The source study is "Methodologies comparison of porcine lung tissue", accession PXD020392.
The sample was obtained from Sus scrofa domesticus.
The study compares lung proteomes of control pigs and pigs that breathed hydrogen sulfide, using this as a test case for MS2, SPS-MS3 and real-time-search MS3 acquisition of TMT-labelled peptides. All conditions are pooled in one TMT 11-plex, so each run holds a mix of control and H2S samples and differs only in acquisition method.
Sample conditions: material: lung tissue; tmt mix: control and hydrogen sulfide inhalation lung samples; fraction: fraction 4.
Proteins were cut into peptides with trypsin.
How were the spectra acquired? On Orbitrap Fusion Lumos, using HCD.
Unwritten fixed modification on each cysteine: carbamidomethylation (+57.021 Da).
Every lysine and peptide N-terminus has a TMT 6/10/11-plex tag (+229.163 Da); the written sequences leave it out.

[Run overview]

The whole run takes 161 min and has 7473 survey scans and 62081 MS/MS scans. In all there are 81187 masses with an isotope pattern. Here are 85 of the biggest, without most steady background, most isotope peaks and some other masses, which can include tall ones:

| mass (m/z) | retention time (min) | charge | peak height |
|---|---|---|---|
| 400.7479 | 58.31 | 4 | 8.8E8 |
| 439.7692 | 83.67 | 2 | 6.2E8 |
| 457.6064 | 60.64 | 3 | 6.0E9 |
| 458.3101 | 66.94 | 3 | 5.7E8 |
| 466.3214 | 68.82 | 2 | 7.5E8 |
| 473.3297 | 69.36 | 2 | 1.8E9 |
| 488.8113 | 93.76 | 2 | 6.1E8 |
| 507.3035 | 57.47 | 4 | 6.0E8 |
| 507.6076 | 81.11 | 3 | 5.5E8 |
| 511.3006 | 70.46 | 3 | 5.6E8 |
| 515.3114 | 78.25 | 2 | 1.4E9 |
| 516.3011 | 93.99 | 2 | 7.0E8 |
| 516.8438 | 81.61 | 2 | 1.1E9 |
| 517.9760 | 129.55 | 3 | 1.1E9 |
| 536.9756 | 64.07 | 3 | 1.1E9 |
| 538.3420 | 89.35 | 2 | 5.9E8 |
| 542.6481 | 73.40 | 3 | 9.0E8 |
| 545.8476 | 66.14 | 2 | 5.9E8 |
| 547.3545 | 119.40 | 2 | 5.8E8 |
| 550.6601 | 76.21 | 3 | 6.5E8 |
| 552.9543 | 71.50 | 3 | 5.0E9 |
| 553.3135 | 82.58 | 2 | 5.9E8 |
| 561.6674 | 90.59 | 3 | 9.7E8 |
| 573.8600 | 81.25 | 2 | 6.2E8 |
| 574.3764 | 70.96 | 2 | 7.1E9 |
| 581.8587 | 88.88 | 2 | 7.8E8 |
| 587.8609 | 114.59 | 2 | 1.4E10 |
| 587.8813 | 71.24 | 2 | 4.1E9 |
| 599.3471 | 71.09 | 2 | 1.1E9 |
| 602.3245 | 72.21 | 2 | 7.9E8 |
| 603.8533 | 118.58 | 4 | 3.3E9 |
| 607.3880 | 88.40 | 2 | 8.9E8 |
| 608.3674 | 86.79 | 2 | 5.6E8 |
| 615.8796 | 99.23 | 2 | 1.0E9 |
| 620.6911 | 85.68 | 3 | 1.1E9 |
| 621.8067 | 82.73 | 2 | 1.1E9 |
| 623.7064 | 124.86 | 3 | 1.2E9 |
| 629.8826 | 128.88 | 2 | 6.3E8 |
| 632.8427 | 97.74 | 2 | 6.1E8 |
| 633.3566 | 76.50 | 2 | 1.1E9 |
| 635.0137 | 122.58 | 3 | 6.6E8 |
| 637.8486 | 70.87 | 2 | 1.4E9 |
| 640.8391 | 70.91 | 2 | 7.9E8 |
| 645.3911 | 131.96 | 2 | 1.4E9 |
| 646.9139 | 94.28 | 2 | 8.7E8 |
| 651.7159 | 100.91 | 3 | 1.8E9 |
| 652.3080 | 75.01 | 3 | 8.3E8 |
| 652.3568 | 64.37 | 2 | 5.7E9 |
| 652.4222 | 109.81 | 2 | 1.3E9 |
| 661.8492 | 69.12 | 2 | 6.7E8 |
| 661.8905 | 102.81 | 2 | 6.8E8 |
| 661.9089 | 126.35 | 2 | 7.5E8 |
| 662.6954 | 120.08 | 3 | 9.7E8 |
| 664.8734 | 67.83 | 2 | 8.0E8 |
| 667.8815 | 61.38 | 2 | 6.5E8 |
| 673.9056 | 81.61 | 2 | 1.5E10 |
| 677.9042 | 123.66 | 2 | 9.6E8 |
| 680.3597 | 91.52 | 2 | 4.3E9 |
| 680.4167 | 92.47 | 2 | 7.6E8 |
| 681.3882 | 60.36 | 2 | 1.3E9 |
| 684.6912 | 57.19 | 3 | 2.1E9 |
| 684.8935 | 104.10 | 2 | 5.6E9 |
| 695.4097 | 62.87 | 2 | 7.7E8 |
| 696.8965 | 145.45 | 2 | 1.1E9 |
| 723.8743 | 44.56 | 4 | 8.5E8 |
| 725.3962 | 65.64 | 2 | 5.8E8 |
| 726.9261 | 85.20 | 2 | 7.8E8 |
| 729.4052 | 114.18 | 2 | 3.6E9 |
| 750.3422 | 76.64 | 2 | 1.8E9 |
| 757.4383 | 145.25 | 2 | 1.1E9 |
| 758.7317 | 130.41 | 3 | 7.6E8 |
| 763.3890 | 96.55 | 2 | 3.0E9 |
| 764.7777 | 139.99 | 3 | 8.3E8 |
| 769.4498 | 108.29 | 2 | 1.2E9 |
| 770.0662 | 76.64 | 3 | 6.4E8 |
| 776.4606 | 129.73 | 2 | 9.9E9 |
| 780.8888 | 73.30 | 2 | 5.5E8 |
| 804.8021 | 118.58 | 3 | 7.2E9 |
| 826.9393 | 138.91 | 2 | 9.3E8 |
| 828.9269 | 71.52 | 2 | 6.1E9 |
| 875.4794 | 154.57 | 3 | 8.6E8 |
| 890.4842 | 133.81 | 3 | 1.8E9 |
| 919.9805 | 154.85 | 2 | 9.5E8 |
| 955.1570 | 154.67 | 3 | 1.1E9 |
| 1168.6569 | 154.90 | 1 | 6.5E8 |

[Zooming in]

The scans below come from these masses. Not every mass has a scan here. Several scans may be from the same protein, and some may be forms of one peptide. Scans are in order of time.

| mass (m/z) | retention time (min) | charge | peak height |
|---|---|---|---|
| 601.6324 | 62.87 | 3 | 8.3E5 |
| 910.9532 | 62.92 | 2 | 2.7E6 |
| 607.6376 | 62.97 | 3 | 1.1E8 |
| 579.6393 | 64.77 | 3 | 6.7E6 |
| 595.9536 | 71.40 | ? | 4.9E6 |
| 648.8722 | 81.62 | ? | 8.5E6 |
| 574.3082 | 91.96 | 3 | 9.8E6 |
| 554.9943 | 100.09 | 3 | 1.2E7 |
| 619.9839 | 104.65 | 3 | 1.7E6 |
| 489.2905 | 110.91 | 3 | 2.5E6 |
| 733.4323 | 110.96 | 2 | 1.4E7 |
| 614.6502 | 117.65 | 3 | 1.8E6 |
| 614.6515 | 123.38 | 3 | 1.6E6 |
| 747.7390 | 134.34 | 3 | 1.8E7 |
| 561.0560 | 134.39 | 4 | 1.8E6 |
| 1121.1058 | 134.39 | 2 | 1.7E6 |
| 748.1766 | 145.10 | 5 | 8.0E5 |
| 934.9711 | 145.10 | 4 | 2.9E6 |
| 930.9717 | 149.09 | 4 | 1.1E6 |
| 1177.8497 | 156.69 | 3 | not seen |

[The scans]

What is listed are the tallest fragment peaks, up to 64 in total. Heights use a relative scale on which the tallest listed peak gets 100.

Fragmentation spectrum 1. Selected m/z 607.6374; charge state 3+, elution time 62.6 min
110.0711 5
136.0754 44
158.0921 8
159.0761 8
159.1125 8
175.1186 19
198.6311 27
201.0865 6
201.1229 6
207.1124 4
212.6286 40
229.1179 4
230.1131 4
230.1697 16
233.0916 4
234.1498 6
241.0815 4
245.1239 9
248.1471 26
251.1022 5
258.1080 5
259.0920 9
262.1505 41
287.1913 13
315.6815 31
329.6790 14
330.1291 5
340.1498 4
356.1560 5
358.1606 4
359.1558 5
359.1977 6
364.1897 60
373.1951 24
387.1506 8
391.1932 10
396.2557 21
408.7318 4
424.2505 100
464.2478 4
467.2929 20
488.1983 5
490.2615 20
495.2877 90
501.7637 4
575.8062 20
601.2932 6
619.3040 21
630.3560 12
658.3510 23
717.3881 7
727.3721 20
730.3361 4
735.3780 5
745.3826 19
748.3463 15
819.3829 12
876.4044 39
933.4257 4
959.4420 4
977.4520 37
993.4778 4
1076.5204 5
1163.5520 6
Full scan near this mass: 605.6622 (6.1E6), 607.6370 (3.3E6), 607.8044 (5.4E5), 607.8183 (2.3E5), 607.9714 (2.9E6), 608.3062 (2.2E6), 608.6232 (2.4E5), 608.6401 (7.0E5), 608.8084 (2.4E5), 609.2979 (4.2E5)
Possible identities:
1. GHAYSVTGAEEVESR (prob. 99%)
Source protein: Calpain-2 catalytic subunit (A0A8D1V4E1)
Labelled peaks:
175.1186 → y1 +R
262.1505 → y2 +S
391.1932 → y3 +E
490.2615 → y4 +V
619.3040 → y5 +E
748.3463 → y6 +E
819.3829 → y7 +A
876.4044 → y8 +G
977.4520 → y9 +T
1076.5204 → y10 +V
1163.5520 → y11 +S
287.1913 → b1 +G
424.2505 → b2 +H
212.6286 → b2(2+)
495.2877 → b3 +A
248.1471 → b3(2+)
658.3510 → b4 +Y
329.6790 → b4(2+)
745.3826 → b5 +S
373.1951 → b5(2+)
501.7637 → b8(2+) +VTG
158.0921 → y1-NH3
245.1239 → y2-NH3
601.2932 → y5-H2O
730.3361 → y6-H2O
959.4420 → y9-H2O
727.3721 → b5-H2O
364.1897 → b5-H2O(2+)
464.2478 → b7-H2O(2+)
396.2557 → a2
467.2929 → a3
630.3560 → a4
717.3881 → a5
159.0761 → internal-TG
201.0865 → internal-AE
201.1229 → internal-VT
229.1179 → internal-EV
230.1131 → internal-TGA
233.0916 → internal-YS-H2O
241.0815 → internal-EE-H2O
251.1022 → internal-YS
258.1080 → internal-GAE
259.0920 → internal-EE
330.1291 → internal-AEE
340.1498 → internal-EEV-H2O
358.1606 → internal-EEV
359.1558 → internal-TGAE
387.1506 → internal-GAEE
110.0711 → imm H
136.0754 → imm Y
230.1697 → intact tag

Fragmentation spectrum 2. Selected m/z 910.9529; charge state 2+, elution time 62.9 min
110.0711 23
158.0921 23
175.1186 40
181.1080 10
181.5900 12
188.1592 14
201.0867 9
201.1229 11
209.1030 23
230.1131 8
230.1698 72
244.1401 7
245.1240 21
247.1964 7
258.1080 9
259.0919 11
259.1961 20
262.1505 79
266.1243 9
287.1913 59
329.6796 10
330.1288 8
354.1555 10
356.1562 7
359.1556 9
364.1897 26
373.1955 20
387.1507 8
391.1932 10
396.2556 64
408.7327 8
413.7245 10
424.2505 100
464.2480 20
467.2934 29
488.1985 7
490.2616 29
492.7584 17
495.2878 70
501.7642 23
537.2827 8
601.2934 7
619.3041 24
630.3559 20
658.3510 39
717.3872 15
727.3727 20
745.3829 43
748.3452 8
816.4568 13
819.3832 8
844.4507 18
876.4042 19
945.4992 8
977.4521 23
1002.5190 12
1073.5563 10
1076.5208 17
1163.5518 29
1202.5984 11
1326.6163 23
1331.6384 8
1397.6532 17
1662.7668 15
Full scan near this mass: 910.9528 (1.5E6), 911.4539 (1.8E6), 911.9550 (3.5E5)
The same neutral mass as scan 1, at another charge and at about the same time. Recurring here: that scan's y4, y5, y6, y7, y8, y9, y10 and y11.
Possible identities:
1. GHAYSVTGAEEVESR (prob. 99%)
Source protein: Calpain-2 catalytic subunit (A0A8D1V4E1)
Labelled peaks:
175.1186 → y1 +R
262.1505 → y2 +S
391.1932 → y3 +E
490.2616 → y4 +V
619.3041 → y5 +E
748.3452 → y6 +E
819.3832 → y7 +A
876.4042 → y8 +G
977.4521 → y9 +T
1076.5208 → y10 +V
1163.5518 → y11 +S
1326.6163 → y12 +Y
1397.6532 → y13 +A
287.1913 → b1 +G
424.2505 → b2 +H
495.2878 → b3 +A
658.3510 → b4 +Y
745.3829 → b5 +S
844.4507 → b6 +V
945.4992 → b7 +T
1002.5190 → b8 +G
501.7642 → b8(2+)
1073.5563 → b9 +A
537.2827 → b9(2+)
1202.5984 → b10 +E
1331.6384 → b11 +E
158.0921 → y1-NH3
244.1401 → y2-H2O
245.1240 → y2-NH3
601.2934 → y5-H2O
727.3727 → b5-H2O
464.2480 → b7-H2O(2+)
492.7584 → b8-H2O(2+)
259.1961 → a1
396.2556 → a2
467.2934 → a3
630.3559 → a4
717.3872 → a5
816.4568 → a6
181.1080 → internal-HA-CO
201.0867 → internal-AE
201.1229 → internal-VT
209.1030 → internal-HA
230.1131 → internal-TGA
258.1080 → internal-GAE
259.0919 → internal-EE
330.1288 → internal-AEE
359.1556 → internal-TGAE
387.1507 → internal-GAEE
110.0711 → imm H
230.1698 → intact tag

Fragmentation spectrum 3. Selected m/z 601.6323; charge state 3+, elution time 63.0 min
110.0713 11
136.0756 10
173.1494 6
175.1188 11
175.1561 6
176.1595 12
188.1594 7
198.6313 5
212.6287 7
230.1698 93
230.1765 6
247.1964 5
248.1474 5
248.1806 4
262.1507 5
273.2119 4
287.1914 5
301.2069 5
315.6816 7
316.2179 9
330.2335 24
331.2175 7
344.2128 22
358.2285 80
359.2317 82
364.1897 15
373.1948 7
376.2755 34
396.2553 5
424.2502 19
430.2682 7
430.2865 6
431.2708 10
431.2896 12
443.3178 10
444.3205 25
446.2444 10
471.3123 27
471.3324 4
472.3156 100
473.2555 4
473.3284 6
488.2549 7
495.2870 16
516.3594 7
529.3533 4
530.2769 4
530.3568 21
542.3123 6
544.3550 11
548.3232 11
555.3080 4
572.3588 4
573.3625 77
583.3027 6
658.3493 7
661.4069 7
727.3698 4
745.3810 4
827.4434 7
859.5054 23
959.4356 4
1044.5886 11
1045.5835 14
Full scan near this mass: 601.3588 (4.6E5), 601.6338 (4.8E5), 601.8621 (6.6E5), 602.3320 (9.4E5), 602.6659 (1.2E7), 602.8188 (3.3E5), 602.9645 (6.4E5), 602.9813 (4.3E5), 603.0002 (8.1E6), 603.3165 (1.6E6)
Possible identities:
1. GHAYSVTGAEE(-18.01)VESR (prob. 10%)
2. GHAYSVTGAEEVE(-18.01)SR (prob. 10%)
3. GHAYSVT(-18.01)GAEEVESR (prob. 5%)
4. GHAYSVTGAE(-18.01)EVESR (prob. 5%)
Source protein: Calpain-2 catalytic subunit (A0A8D1V4E1), if the peptide is right
Labelled peaks for the leading candidate:
175.1188 → y1 +R
262.1507 → y2 +S
959.4356 → y9
287.1914 → b1 +G
424.2502 → b2 +H
212.6287 → b2(2+)
495.2870 → b3 +A
248.1474 → b3(2+)
658.3493 → b4 +Y
745.3810 → b5 +S
373.1948 → b5(2+)
473.2555 → b7(2+) +VT
727.3698 → b5-H2O
364.1897 → b5-H2O(2+)
396.2553 → a2
110.0713 → imm H
136.0756 → imm Y
230.1698 → intact tag

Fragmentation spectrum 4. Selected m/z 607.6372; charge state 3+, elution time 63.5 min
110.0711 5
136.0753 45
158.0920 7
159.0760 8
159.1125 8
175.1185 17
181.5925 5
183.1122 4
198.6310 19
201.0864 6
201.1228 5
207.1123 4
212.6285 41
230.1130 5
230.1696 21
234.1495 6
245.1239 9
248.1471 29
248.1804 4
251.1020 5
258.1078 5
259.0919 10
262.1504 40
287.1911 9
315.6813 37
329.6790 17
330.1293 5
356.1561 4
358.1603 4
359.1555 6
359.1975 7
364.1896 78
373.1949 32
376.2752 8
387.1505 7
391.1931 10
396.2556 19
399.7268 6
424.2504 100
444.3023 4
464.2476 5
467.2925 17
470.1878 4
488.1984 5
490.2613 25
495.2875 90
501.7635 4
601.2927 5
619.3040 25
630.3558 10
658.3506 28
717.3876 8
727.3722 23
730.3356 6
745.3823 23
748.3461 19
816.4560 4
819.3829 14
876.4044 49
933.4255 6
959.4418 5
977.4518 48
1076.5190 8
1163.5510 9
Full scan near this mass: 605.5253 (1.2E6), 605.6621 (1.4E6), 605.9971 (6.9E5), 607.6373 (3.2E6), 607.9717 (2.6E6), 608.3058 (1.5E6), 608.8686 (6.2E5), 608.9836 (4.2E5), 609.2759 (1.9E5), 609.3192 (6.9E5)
The same precursor as scan 1. Recurring here: scan 1's y4, y5, y6, y7, y8, y9, y10 and y11.
Possible identities:
1. GHAYSVTGAEEVESR (prob. 99%)
Source protein: Calpain-2 catalytic subunit (A0A8D1V4E1)
Labelled peaks:
175.1185 → y1 +R
262.1504 → y2 +S
391.1931 → y3 +E
490.2613 → y4 +V
619.3040 → y5 +E
748.3461 → y6 +E
819.3829 → y7 +A
876.4044 → y8 +G
977.4518 → y9 +T
1076.5190 → y10 +V
1163.5510 → y11 +S
287.1911 → b1 +G
424.2504 → b2 +H
212.6285 → b2(2+)
495.2875 → b3 +A
248.1471 → b3(2+)
658.3506 → b4 +Y
329.6790 → b4(2+)
745.3823 → b5 +S
373.1949 → b5(2+)
501.7635 → b8(2+) +VTG
158.0920 → y1-NH3
245.1239 → y2-NH3
601.2927 → y5-H2O
730.3356 → y6-H2O
959.4418 → y9-H2O
727.3722 → b5-H2O
364.1896 → b5-H2O(2+)
464.2476 → b7-H2O(2+)
396.2556 → a2
467.2925 → a3
630.3558 → a4
717.3876 → a5
159.0760 → internal-TG
183.1122 → internal-VT-H2O
201.0864 → internal-AE
201.1228 → internal-VT
230.1130 → internal-TGA
251.1020 → internal-YS
258.1078 → internal-GAE
259.0919 → internal-EE
330.1293 → internal-AEE
358.1603 → internal-EEV
359.1555 → internal-TGAE
387.1505 → internal-GAEE
110.0711 → imm H
136.0753 → imm Y
230.1696 → intact tag

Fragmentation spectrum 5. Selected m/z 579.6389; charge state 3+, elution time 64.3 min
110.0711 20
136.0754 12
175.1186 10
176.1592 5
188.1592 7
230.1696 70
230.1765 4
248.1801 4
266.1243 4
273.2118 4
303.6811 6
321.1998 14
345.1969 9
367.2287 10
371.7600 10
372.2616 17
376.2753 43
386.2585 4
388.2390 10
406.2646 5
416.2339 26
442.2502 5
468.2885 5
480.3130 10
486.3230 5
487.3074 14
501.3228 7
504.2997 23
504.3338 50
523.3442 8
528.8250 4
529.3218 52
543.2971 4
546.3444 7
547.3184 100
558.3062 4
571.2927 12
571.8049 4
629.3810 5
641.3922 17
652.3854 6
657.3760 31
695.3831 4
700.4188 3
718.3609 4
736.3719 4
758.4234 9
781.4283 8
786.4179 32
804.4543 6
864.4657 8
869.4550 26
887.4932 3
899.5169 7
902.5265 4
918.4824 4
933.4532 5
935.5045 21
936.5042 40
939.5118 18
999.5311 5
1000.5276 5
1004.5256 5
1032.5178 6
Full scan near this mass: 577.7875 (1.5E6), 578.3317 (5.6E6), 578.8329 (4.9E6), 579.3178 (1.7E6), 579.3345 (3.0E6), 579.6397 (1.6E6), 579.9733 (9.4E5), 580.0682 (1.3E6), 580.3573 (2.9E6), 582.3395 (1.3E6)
Possible identities:
1. DALQEM(+15.99)YHQK (prob. 99%)
Source protein: 1-acylglycerol-3-phosphate O-acyltransferase 3 (AGPAT3, A0A287A835)
Labelled peaks:
376.2753 → y1 +K
504.3338 → y2 +Q
641.3922 → y3 +H
321.1998 → y3(2+)
804.4543 → y4 +Y
345.1969 → b1 +D
416.2339 → b2 +A
529.3218 → b3 +L
657.3760 → b4 +Q
786.4179 → b5 +E
933.4532 → b6 +M(+15.99)
486.3230 → y2-H2O
487.3074 → y2-NH3
887.4932 → y5-CH4SO
869.4550 → b6-CH4SO
1032.5178 → b7-CH4SO
388.2390 → a2
501.3228 → a3
629.3810 → a4
758.4234 → a5
558.3062 → parent-CH4SO(3+)
110.0711 → imm H
136.0754 → imm Y
230.1696 → intact tag

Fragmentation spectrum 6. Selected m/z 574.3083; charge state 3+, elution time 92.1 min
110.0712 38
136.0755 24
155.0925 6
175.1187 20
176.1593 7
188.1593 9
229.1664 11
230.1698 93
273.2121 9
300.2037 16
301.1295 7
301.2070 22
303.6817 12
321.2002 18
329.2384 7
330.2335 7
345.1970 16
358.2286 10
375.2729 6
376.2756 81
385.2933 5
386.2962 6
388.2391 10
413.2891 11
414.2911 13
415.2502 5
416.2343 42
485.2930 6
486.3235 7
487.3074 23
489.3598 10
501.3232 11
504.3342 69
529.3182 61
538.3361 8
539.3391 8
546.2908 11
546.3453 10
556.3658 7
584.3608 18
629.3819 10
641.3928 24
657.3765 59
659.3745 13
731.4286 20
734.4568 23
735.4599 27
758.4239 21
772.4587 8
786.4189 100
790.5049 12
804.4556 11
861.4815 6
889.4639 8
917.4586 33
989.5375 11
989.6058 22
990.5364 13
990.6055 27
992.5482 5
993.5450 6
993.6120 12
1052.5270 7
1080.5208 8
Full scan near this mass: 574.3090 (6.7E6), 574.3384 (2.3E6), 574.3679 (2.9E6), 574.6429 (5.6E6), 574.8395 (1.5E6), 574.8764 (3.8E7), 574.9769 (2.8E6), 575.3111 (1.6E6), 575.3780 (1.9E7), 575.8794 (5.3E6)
Relative to scan 5, the neutral mass is about 15.99 Da lighter. Recurring here: scan 5's b3, b4, b5, y1, y2, y3, y3(2+) and y4. Shifted by that mass: that scan's b6 to 917.4586.
Possible identities:
1. DALQEMYHQK (prob. 99%)
Source protein: 1-acylglycerol-3-phosphate O-acyltransferase 3 (AGPAT3, A0A287A835)
Labelled peaks:
376.2756 → y1 +K
504.3342 → y2 +Q
641.3928 → y3 +H
321.2002 → y3(2+)
804.4556 → y4 +Y
345.1970 → b1 +D
416.2343 → b2 +A
529.3182 → b3 +L
657.3765 → b4 +Q
786.4189 → b5 +E
917.4586 → b6 +M
1080.5208 → b7 +Y
486.3235 → y2-H2O
487.3074 → y2-NH3
388.2391 → a2
501.3232 → a3
629.3819 → a4
758.4239 → a5
889.4639 → a6
1052.5270 → a7
301.1295 → internal-YH
110.0712 → imm H
136.0755 → imm Y
230.1698 → intact tag

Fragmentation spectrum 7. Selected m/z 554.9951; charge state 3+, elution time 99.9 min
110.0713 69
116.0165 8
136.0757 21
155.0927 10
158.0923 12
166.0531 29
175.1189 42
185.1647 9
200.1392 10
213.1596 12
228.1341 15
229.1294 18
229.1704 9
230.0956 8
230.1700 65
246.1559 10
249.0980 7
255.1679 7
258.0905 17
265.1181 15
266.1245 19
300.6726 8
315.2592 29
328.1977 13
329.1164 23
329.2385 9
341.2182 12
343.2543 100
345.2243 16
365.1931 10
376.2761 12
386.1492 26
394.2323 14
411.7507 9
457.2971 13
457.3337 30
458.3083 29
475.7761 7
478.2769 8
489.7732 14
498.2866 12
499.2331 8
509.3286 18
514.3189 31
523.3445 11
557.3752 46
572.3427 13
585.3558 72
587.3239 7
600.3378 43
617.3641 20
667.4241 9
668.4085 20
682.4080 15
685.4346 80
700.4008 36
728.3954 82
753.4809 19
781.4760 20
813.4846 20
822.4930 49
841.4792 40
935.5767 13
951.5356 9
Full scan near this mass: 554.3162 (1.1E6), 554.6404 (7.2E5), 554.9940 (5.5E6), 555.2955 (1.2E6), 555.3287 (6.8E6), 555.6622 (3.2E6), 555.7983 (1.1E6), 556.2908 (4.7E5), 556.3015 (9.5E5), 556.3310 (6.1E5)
Possible identities:
1. LPCQLHQVIVAR (prob. 99%)
Source protein: Calpain-2 catalytic subunit (A0A8D1V4E1)
Labelled peaks:
175.1189 → y1 +R
246.1559 → y2 +A
345.2243 → y3 +V
458.3083 → y4 +I
557.3752 → y5 +V
685.4346 → y6 +Q
822.4930 → y7 +H
411.7507 → y7(2+)
935.5767 → y8 +L
343.2543 → b1 +L
600.3378 → b3 +PC
728.3954 → b4 +Q
841.4792 → b5 +L
489.7732 → b6(2+) +H
158.0923 → y1-NH3
229.1294 → y2-NH3
328.1977 → y3-NH3
668.4085 → y6-NH3
700.4008 → b10-H2O(2+)
315.2592 → a1
572.3427 → a3
813.4846 → a5
185.1647 → internal-VI-CO
200.1392 → internal-QV-CO
213.1596 → internal-VI
228.1341 → internal-QV
230.0956 → internal-PC-CO
258.0905 → internal-PC
266.1245 → internal-HQ
341.2182 → internal-QVI
365.1931 → internal-HQV
386.1492 → internal-PCQ
478.2769 → internal-LHQV
499.2331 → internal-PCQL
110.0713 → imm H
230.1700 → intact tag

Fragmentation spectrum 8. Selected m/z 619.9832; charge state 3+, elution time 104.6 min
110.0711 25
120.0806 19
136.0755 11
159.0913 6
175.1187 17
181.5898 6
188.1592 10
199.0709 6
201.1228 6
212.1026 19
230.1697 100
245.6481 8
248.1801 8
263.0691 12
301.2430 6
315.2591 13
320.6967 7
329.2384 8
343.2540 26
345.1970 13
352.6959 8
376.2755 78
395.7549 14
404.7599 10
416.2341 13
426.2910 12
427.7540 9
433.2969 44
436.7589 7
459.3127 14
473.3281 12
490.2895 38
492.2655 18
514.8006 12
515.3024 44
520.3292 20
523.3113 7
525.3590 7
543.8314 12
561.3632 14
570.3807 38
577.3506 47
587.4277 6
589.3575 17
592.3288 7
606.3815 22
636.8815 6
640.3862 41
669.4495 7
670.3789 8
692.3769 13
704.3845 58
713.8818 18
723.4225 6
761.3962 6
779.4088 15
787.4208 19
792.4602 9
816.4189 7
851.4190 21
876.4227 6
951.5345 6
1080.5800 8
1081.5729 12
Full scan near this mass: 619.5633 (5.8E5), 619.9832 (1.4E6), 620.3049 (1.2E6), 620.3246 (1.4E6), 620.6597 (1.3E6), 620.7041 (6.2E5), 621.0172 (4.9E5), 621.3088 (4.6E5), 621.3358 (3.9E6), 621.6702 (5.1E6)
Possible identities:
1. IM(+15.99)VDM(+15.99)LDSDGSGK (prob. 99%)
Source protein: Calpain-2 catalytic subunit (A0A8D1V4E1)
Labelled peaks:
376.2755 → y1 +K
433.2969 → y2 +G
520.3292 → y3 +S
577.3506 → y4 +G
692.3769 → y5 +D
779.4088 → y6 +S
343.2540 → b1 +I
490.2895 → b2 +M(+15.99)
589.3575 → b3 +V
704.3845 → b4 +D
851.4190 → b5 +M(+15.99)
761.3962 → y6-H2O
876.4227 → y7-H2O
426.2910 → b2-CH4SO
525.3590 → b3-CH4SO
640.3862 → b4-CH4SO
787.4208 → b5-CH4SO
315.2591 → a1
561.3632 → a3
230.1697 → intact tag

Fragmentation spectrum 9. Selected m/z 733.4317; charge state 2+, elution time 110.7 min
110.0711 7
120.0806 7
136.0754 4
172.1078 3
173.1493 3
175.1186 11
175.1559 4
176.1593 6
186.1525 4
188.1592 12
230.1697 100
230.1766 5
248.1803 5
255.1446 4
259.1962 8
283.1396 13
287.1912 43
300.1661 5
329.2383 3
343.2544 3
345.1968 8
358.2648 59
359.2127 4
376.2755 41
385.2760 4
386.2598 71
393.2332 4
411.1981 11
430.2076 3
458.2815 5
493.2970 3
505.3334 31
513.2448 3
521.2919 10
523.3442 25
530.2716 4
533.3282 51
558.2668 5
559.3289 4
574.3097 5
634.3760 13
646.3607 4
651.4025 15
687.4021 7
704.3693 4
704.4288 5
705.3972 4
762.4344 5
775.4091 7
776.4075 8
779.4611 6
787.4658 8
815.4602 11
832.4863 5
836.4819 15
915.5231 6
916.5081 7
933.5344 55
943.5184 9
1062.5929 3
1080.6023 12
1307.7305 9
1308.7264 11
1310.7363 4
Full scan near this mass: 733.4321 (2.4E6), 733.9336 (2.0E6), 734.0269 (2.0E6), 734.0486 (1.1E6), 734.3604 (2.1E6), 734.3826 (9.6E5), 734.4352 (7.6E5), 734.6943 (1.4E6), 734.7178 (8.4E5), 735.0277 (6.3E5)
Possible identities:
1. GVFPGQQFK (prob. 99%)
Source protein: 1-acylglycerol-3-phosphate O-acyltransferase 3 (AGPAT3, A0A287A835)
Labelled peaks:
376.2755 → y1 +K
523.3442 → y2 +F
651.4025 → y3 +Q
779.4611 → y4 +Q
836.4819 → y5 +G
933.5344 → y6 +P
1080.6023 → y7 +F
287.1912 → b1 +G
386.2598 → b2 +V
533.3282 → b3 +F
687.4021 → b5 +PG
815.4602 → b6 +Q
943.5184 → b7 +Q
634.3760 → y3-NH3
762.4344 → y4-NH3
916.5081 → y6-NH3
259.1962 → a1
358.2648 → a2
505.3334 → a3
787.4658 → a6
915.5231 → a7
283.1396 → internal-PGQ
411.1981 → internal-PGQQ
430.2076 → internal-FPGQ
558.2668 → internal-PGQQF
120.0806 → imm F
230.1697 → intact tag

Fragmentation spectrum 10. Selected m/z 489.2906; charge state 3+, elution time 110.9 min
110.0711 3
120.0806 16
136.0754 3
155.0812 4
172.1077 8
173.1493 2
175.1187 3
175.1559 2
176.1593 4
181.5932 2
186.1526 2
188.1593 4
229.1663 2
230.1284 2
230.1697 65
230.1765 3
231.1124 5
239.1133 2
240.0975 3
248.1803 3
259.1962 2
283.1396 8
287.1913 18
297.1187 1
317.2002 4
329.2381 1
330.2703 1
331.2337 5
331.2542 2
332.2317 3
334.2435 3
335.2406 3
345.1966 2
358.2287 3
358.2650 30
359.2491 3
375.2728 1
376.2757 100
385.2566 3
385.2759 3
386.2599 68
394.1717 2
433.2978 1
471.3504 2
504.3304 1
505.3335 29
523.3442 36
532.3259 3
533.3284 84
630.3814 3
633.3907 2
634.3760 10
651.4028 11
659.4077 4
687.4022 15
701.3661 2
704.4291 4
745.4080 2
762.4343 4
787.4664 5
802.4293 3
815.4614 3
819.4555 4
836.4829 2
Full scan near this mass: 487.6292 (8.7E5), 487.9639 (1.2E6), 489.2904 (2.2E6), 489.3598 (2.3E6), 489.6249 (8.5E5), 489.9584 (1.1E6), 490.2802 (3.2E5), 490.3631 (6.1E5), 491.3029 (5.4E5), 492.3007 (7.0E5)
The same neutral mass as scan 9, in a different charge state and at about the same time. The peaks in common include that scan's b2, b3, b5, b6, y1, y2, y3 and y5.
Possible identities:
1. GVFPGQQFK (prob. 99%)
Source protein: 1-acylglycerol-3-phosphate O-acyltransferase 3 (AGPAT3, A0A287A835)
Labelled peaks:
376.2757 → y1 +K
523.3442 → y2 +F
651.4028 → y3 +Q
836.4829 → y5 +GQ
287.1913 → b1 +G
386.2599 → b2 +V
533.3284 → b3 +F
630.3814 → b4 +P
687.4022 → b5 +G
815.4614 → b6 +Q
359.2491 → y1-NH3
633.3907 → y3-H2O
634.3760 → y3-NH3
762.4343 → y4-NH3
819.4555 → y5-NH3
259.1962 → a1
358.2650 → a2
505.3335 → a3
659.4077 → a5
787.4664 → a6
155.0812 → internal-PG
283.1396 → internal-PGQ
120.0806 → imm F
230.1697 → intact tag

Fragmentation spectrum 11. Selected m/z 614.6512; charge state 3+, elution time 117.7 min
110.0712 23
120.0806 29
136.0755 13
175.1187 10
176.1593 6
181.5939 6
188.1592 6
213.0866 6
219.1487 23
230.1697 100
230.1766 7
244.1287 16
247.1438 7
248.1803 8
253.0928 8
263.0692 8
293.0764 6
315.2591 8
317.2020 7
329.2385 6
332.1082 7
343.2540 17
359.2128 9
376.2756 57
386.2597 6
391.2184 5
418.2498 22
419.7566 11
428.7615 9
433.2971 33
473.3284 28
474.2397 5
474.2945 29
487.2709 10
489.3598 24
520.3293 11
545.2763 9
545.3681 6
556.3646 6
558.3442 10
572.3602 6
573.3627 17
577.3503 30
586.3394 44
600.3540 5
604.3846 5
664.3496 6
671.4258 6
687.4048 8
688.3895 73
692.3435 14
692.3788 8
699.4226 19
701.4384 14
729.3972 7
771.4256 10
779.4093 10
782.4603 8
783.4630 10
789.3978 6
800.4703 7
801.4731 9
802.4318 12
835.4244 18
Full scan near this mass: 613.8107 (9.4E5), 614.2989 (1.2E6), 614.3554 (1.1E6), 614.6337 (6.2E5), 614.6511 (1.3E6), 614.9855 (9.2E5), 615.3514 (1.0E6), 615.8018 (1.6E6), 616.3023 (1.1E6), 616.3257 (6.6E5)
Against scan 8, the neutral mass is about 16.00 Da lighter. Shared peaks include scan 8's b1, y1, y2, y3, y4, y5 and y6. Moved by the same mass: scan 8's b2 to 474.2945, b3 to 573.3627, b4 to 688.3895, b5 to 835.4244.
Possible identities:
1. IMVDM(+15.99)LDSDGSGK (prob. 99%)
Source protein: Calpain-2 catalytic subunit (A0A8D1V4E1)
Labelled peaks:
376.2756 → y1 +K
433.2971 → y2 +G
520.3293 → y3 +S
577.3503 → y4 +G
692.3788 → y5 +D
779.4093 → y6 +S
343.2540 → b1 +I
474.2945 → b2 +M
573.3627 → b3 +V
688.3895 → b4 +D
835.4244 → b5 +M(+15.99)
771.4256 → b5-CH4SO
315.2591 → a1
545.3681 → a3
230.1697 → intact tag

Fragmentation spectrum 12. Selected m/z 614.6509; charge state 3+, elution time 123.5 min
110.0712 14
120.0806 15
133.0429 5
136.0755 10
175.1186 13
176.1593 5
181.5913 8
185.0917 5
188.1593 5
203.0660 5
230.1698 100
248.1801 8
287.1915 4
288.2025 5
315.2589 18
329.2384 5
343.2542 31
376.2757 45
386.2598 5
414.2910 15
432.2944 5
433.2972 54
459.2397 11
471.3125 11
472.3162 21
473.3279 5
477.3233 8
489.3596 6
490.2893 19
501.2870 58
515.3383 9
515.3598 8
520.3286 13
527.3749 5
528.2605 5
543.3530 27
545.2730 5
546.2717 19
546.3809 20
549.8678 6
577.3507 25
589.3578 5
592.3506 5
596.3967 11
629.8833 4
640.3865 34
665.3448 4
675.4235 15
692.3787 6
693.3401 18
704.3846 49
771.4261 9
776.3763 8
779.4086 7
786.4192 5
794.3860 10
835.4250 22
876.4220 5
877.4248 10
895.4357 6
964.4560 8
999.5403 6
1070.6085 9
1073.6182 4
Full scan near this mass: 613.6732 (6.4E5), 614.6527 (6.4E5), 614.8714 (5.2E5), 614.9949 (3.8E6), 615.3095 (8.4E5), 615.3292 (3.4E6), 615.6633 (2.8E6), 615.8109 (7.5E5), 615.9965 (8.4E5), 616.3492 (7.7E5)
The same precursor as scan 11, but 6 min later. A modification may sit on another residue here, which would move the fragments between the two sites. The peaks in common include scan 11's b1, b5, y1, y2, y3, y4, y5 and y6.
Possible identities:
1. IM(+15.99)VDMLDSDGSGK (prob. 99%)
Source protein: Calpain-2 catalytic subunit (A0A8D1V4E1)
Labelled peaks:
376.2757 → y1 +K
433.2972 → y2 +G
520.3286 → y3 +S
577.3507 → y4 +G
692.3787 → y5 +D
779.4086 → y6 +S
343.2542 → b1 +I
490.2893 → b2 +M(+15.99)
589.3578 → b3 +V
704.3846 → b4 +D
835.4250 → b5 +M
876.4220 → y7-H2O
640.3865 → b4-CH4SO
771.4261 → b5-CH4SO
999.5403 → b7-CH4SO
315.2589 → a1
230.1698 → intact tag
Likely co-fragmented peptide: NDSFTTCIELGK [z=3] - b2 459.2397, b3 546.2717, y3 546.3809, y4 675.4235, b4 693.3401, b5 794.3860, b6 895.4357

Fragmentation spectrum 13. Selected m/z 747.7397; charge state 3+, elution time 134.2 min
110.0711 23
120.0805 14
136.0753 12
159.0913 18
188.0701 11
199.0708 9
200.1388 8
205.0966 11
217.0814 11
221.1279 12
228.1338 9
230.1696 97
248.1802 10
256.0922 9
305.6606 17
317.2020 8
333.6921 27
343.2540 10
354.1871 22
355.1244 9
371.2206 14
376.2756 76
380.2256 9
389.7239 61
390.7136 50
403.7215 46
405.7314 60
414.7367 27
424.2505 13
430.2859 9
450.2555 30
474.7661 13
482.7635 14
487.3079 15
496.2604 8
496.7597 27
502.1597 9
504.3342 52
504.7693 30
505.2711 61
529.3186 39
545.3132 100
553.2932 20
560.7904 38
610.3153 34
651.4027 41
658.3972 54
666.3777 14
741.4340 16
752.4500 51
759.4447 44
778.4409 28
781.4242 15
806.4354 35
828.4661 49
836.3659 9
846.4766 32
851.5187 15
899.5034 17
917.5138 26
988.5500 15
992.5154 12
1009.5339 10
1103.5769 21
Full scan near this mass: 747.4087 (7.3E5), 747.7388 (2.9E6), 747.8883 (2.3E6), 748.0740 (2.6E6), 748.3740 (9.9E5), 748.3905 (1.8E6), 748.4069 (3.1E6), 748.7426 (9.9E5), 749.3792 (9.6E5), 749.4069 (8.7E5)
Possible identities:
1. SIDITSAADSEAVTFQK (prob. 99%)
Source protein: Calpain-2 catalytic subunit (A0A8D1V4E1)
Labelled peaks:
376.2756 → y1 +K
504.3342 → y2 +Q
651.4027 → y3 +F
752.4500 → y4 +T
851.5187 → y5 +V
317.2020 → b1 +S
430.2859 → b2 +I
545.3132 → b3 +D
658.3972 → b4 +I
759.4447 → b5 +T
846.4766 → b6 +S
917.5138 → b7 +A
988.5500 → b8 +A
1103.5769 → b9 +D
487.3079 → y2-NH3
741.4340 → b5-H2O
828.4661 → b6-H2O
899.5034 → b7-H2O
120.0805 → imm F
230.1696 → intact tag

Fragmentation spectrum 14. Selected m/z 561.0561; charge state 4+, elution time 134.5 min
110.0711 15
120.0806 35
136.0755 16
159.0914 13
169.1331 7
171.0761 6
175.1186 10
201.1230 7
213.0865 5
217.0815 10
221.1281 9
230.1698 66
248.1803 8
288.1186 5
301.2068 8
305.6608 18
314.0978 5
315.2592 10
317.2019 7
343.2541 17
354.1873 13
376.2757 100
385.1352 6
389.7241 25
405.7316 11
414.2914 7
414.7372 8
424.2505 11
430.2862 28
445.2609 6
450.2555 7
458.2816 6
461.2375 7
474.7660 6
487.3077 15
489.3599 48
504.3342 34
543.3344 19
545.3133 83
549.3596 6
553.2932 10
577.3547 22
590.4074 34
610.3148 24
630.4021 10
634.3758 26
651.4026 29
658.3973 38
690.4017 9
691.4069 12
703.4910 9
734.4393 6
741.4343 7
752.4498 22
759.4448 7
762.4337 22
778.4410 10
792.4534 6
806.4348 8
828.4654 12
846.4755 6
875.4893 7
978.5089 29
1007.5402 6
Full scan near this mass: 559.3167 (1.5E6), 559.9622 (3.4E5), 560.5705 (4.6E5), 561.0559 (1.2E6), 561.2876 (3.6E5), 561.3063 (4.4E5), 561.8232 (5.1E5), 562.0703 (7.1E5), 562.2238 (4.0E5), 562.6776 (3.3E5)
The same neutral mass as scan 13, at another charge and at about the same time. The peaks in common include that scan's b3, b4, b5, b6, y1, y2, y3 and y4.
Possible identities:
1. SIDITSAADSEAVTFQK (prob. 99%)
Source protein: Calpain-2 catalytic subunit (A0A8D1V4E1)
Labelled peaks:
376.2757 → y1 +K
504.3342 → y2 +Q
651.4026 → y3 +F
752.4498 → y4 +T
317.2019 → b1 +S
430.2862 → b2 +I
545.3133 → b3 +D
658.3973 → b4 +I
759.4448 → b5 +T
846.4755 → b6 +S
487.3077 → y2-NH3
634.3758 → y3-NH3
734.4393 → y4-H2O
741.4343 → b5-H2O
828.4654 → b6-H2O
630.4021 → a4
201.1230 → internal-VT
217.0815 → internal-SE
288.1186 → internal-SEA
120.0806 → imm F
230.1698 → intact tag

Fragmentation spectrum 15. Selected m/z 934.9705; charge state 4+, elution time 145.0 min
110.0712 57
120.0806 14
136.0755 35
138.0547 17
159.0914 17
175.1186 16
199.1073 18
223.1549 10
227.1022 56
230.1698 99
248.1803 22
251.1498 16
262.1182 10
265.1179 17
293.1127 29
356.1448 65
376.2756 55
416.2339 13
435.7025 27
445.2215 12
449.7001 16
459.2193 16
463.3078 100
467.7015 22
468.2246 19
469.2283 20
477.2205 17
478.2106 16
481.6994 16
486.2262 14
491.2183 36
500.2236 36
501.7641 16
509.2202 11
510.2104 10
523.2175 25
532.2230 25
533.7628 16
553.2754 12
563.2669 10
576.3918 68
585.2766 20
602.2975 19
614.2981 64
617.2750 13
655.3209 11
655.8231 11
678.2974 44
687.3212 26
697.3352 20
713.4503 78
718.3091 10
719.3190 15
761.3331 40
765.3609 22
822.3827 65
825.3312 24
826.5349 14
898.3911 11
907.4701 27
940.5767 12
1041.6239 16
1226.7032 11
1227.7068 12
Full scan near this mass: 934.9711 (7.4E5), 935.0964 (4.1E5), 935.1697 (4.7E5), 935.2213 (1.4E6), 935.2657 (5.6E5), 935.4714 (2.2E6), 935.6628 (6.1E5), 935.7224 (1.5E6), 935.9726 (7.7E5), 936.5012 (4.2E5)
Possible identities:
1. M(+15.99)GEDM(+15.99)HTIGFGIYEVPEELTGQTNIHLSK (prob. 99%)
Source protein: Calpain-2 catalytic subunit (A0A8D1V4E1)
Labelled peaks:
376.2756 → y1 +K
463.3078 → y2 +S
576.3918 → y3 +L
713.4503 → y4 +H
826.5349 → y5 +I
940.5767 → y6 +N
1041.6239 → y7 +T
1226.7032 → y9 +GQ
563.2669 → b3 +M(+15.99)GE
678.2974 → b4 +D
825.3312 → b5 +M(+15.99)
481.6994 → b6(2+) +H
532.2230 → b7(2+) +T
617.2750 → b9(2+) +IG
719.3190 → b11(2+) +FG
223.1549 → y2-H2O(2+)
614.2981 → b4-CH4SO
761.3331 → b5-CH4SO
898.3911 → b6-CH4SO
523.2175 → b7-H2O(2+)
262.1182 → internal-GFG
356.1448 → internal-PEE
469.2283 → internal-PEEL
110.0712 → imm H
120.0806 → imm F
136.0755 → imm Y
230.1698 → intact tag
1227.7068 → y9+i

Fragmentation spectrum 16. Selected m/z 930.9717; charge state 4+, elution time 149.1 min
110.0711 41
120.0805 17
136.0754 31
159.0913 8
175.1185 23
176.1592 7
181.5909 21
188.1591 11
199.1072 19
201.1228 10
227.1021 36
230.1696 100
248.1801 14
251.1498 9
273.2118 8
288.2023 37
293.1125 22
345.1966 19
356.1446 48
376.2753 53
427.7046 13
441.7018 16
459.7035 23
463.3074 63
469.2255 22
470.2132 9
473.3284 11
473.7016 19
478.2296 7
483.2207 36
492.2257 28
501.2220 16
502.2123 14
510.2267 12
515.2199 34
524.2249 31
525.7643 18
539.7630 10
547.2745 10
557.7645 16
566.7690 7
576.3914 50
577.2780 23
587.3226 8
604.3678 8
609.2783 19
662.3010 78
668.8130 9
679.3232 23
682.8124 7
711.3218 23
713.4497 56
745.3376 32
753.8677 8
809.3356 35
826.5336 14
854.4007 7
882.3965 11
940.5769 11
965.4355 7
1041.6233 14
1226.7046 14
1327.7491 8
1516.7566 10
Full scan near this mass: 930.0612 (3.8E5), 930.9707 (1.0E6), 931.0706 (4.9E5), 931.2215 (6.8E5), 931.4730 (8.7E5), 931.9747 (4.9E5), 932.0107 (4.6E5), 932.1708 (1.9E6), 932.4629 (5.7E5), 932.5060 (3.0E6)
Relative to scan 15, this peptide measures about 16.00 Da lighter. The peaks in common include scan 15's y1, y2, y3, y4, y5, y6, y7 and y9. Moved by the same mass, divided by the ion's charge: scan 15's b3 to 547.2745, b4 to 662.3010, b5 to 809.3356, b6(2+) to 473.7016, b7(2+) to 524.2249.
Possible identities:
1. MGEDM(+15.99)HTIGFGIYEVPEELTGQTNIHLSK (prob. 99%)
Source protein: Calpain-2 catalytic subunit (A0A8D1V4E1)
Labelled peaks:
376.2753 → y1 +K
463.3074 → y2 +S
576.3914 → y3 +L
713.4497 → y4 +H
826.5336 → y5 +I
940.5769 → y6 +N
1041.6233 → y7 +T
1226.7046 → y9 +GQ
1327.7491 → y10 +T
547.2745 → b3 +MGE
662.3010 → b4 +D
809.3356 → b5 +M(+15.99)
473.7016 → b6(2+) +H
524.2249 → b7(2+) +T
609.2783 → b9(2+) +IG
682.8124 → b10(2+) +F
711.3218 → b11(2+) +G
745.3376 → b5-CH4SO
882.3965 → b6-CH4SO
515.2199 → b7-H2O(2+)
199.1072 → internal-PE-CO
201.1228 → internal-LS
227.1021 → internal-PE
251.1498 → internal-IH
293.1125 → internal-YE
356.1446 → internal-PEE
469.2255 → internal-PEEL
110.0711 → imm H
120.0805 → imm F
136.0754 → imm Y
230.1696 → intact tag

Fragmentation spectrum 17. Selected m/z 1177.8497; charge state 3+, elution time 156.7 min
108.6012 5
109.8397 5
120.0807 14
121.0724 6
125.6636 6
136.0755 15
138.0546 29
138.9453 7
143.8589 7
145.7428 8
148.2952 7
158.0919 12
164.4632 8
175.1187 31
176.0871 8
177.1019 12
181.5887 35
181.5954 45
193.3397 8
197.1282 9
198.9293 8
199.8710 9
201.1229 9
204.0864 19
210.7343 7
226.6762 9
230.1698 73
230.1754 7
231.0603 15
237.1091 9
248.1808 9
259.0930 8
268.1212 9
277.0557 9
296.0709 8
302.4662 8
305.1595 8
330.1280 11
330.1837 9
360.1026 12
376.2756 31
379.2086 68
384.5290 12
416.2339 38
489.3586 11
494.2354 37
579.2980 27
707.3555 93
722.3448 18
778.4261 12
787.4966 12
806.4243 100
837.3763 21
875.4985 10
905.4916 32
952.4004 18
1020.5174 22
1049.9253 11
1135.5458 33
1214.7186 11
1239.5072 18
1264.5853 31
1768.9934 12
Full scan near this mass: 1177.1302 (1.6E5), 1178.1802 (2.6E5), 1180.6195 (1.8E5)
Possible identities:
1. ADYQVVDDEIEADLEENDASEDDIDDGFR (prob. 99%)
Source protein: Calpain-2 catalytic subunit (A0A8D1V4E1)
Labelled peaks:
175.1187 → y1 +R
379.2086 → y3 +GF
494.2354 → y4 +D
722.3448 → y6 +ID
837.3763 → y7 +D
952.4004 → y8 +D
1239.5072 → y11 +ASE
416.2339 → b2 +AD
579.2980 → b3 +Y
707.3555 → b4 +Q
806.4243 → b5 +V
905.4916 → b6 +V
1020.5174 → b7 +D
1135.5458 → b8 +D
1264.5853 → b9 +E
158.0919 → y1-NH3
305.1595 → y2-NH3
181.5954 → y3-NH3(2+)
778.4261 → a5
231.0603 → internal-DD
259.0930 → internal-EE
330.1280 → internal-VDD
360.1026 → internal-DDE
120.0807 → imm F
136.0755 → imm Y
230.1698 → intact tag

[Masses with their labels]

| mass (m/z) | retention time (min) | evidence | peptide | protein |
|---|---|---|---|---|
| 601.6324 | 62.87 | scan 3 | GHAYSVTGAEE(-18.01)VESR (only a guess) | Calpain-2 catalytic subunit (A0A8D1V4E1), if the peptide is right |
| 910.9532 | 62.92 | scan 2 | GHAYSVTGAEEVESR | Calpain-2 catalytic subunit (A0A8D1V4E1) |
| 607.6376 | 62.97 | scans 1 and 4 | GHAYSVTGAEEVESR | Calpain-2 catalytic subunit (A0A8D1V4E1) |
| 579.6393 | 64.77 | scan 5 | DALQEM(+15.99)YHQK | AGPAT3 |
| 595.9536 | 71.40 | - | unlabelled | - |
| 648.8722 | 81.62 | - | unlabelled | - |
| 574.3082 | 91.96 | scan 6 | DALQEMYHQK | AGPAT3 |
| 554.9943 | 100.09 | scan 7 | LPCQLHQVIVAR | Calpain-2 catalytic subunit (A0A8D1V4E1) |
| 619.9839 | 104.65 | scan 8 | IM(+15.99)VDM(+15.99)LDSDGSGK | Calpain-2 catalytic subunit (A0A8D1V4E1) |
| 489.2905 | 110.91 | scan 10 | GVFPGQQFK | AGPAT3 |
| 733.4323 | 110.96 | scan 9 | GVFPGQQFK | AGPAT3 |
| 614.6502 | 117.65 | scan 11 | IMVDM(+15.99)LDSDGSGK | Calpain-2 catalytic subunit (A0A8D1V4E1) |
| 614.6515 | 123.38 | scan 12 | IM(+15.99)VDMLDSDGSGK | Calpain-2 catalytic subunit (A0A8D1V4E1) |
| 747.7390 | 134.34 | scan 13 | SIDITSAADSEAVTFQK | Calpain-2 catalytic subunit (A0A8D1V4E1) |
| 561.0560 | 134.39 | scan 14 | SIDITSAADSEAVTFQK | Calpain-2 catalytic subunit (A0A8D1V4E1) |
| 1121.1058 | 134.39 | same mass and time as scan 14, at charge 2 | SIDITSAADSEAVTFQK | Calpain-2 catalytic subunit (A0A8D1V4E1) |
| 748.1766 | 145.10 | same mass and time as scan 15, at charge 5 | M(+15.99)GEDM(+15.99)HTIGFGIYEVPEELTGQTNIHLSK | Calpain-2 catalytic subunit (A0A8D1V4E1) |
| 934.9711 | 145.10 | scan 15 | M(+15.99)GEDM(+15.99)HTIGFGIYEVPEELTGQTNIHLSK | Calpain-2 catalytic subunit (A0A8D1V4E1) |
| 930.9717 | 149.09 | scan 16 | MGEDM(+15.99)HTIGFGIYEVPEELTGQTNIHLSK | Calpain-2 catalytic subunit (A0A8D1V4E1) |
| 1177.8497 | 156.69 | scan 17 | ADYQVVDDEIEADLEENDASEDDIDDGFR | Calpain-2 catalytic subunit (A0A8D1V4E1) |

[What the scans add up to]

- Scans 1, 2, 4, 7, 8, 11, 12, 13, 14, 15, 16 and 17: 6 peptides of Calpain-2 catalytic subunit (A0A8D1V4E1). These scans cover residues 430-446, 450-464, 611-639, 696-724, 768-780 and 827-838 of its 889 residues. Scan 3 may belong here too.
- Scans 5, 6, 9 and 10: 2 peptides of 1-acylglycerol-3-phosphate O-acyltransferase 3 (AGPAT3, A0A287A835). These scans cover residues 282-300 of its 396 residues.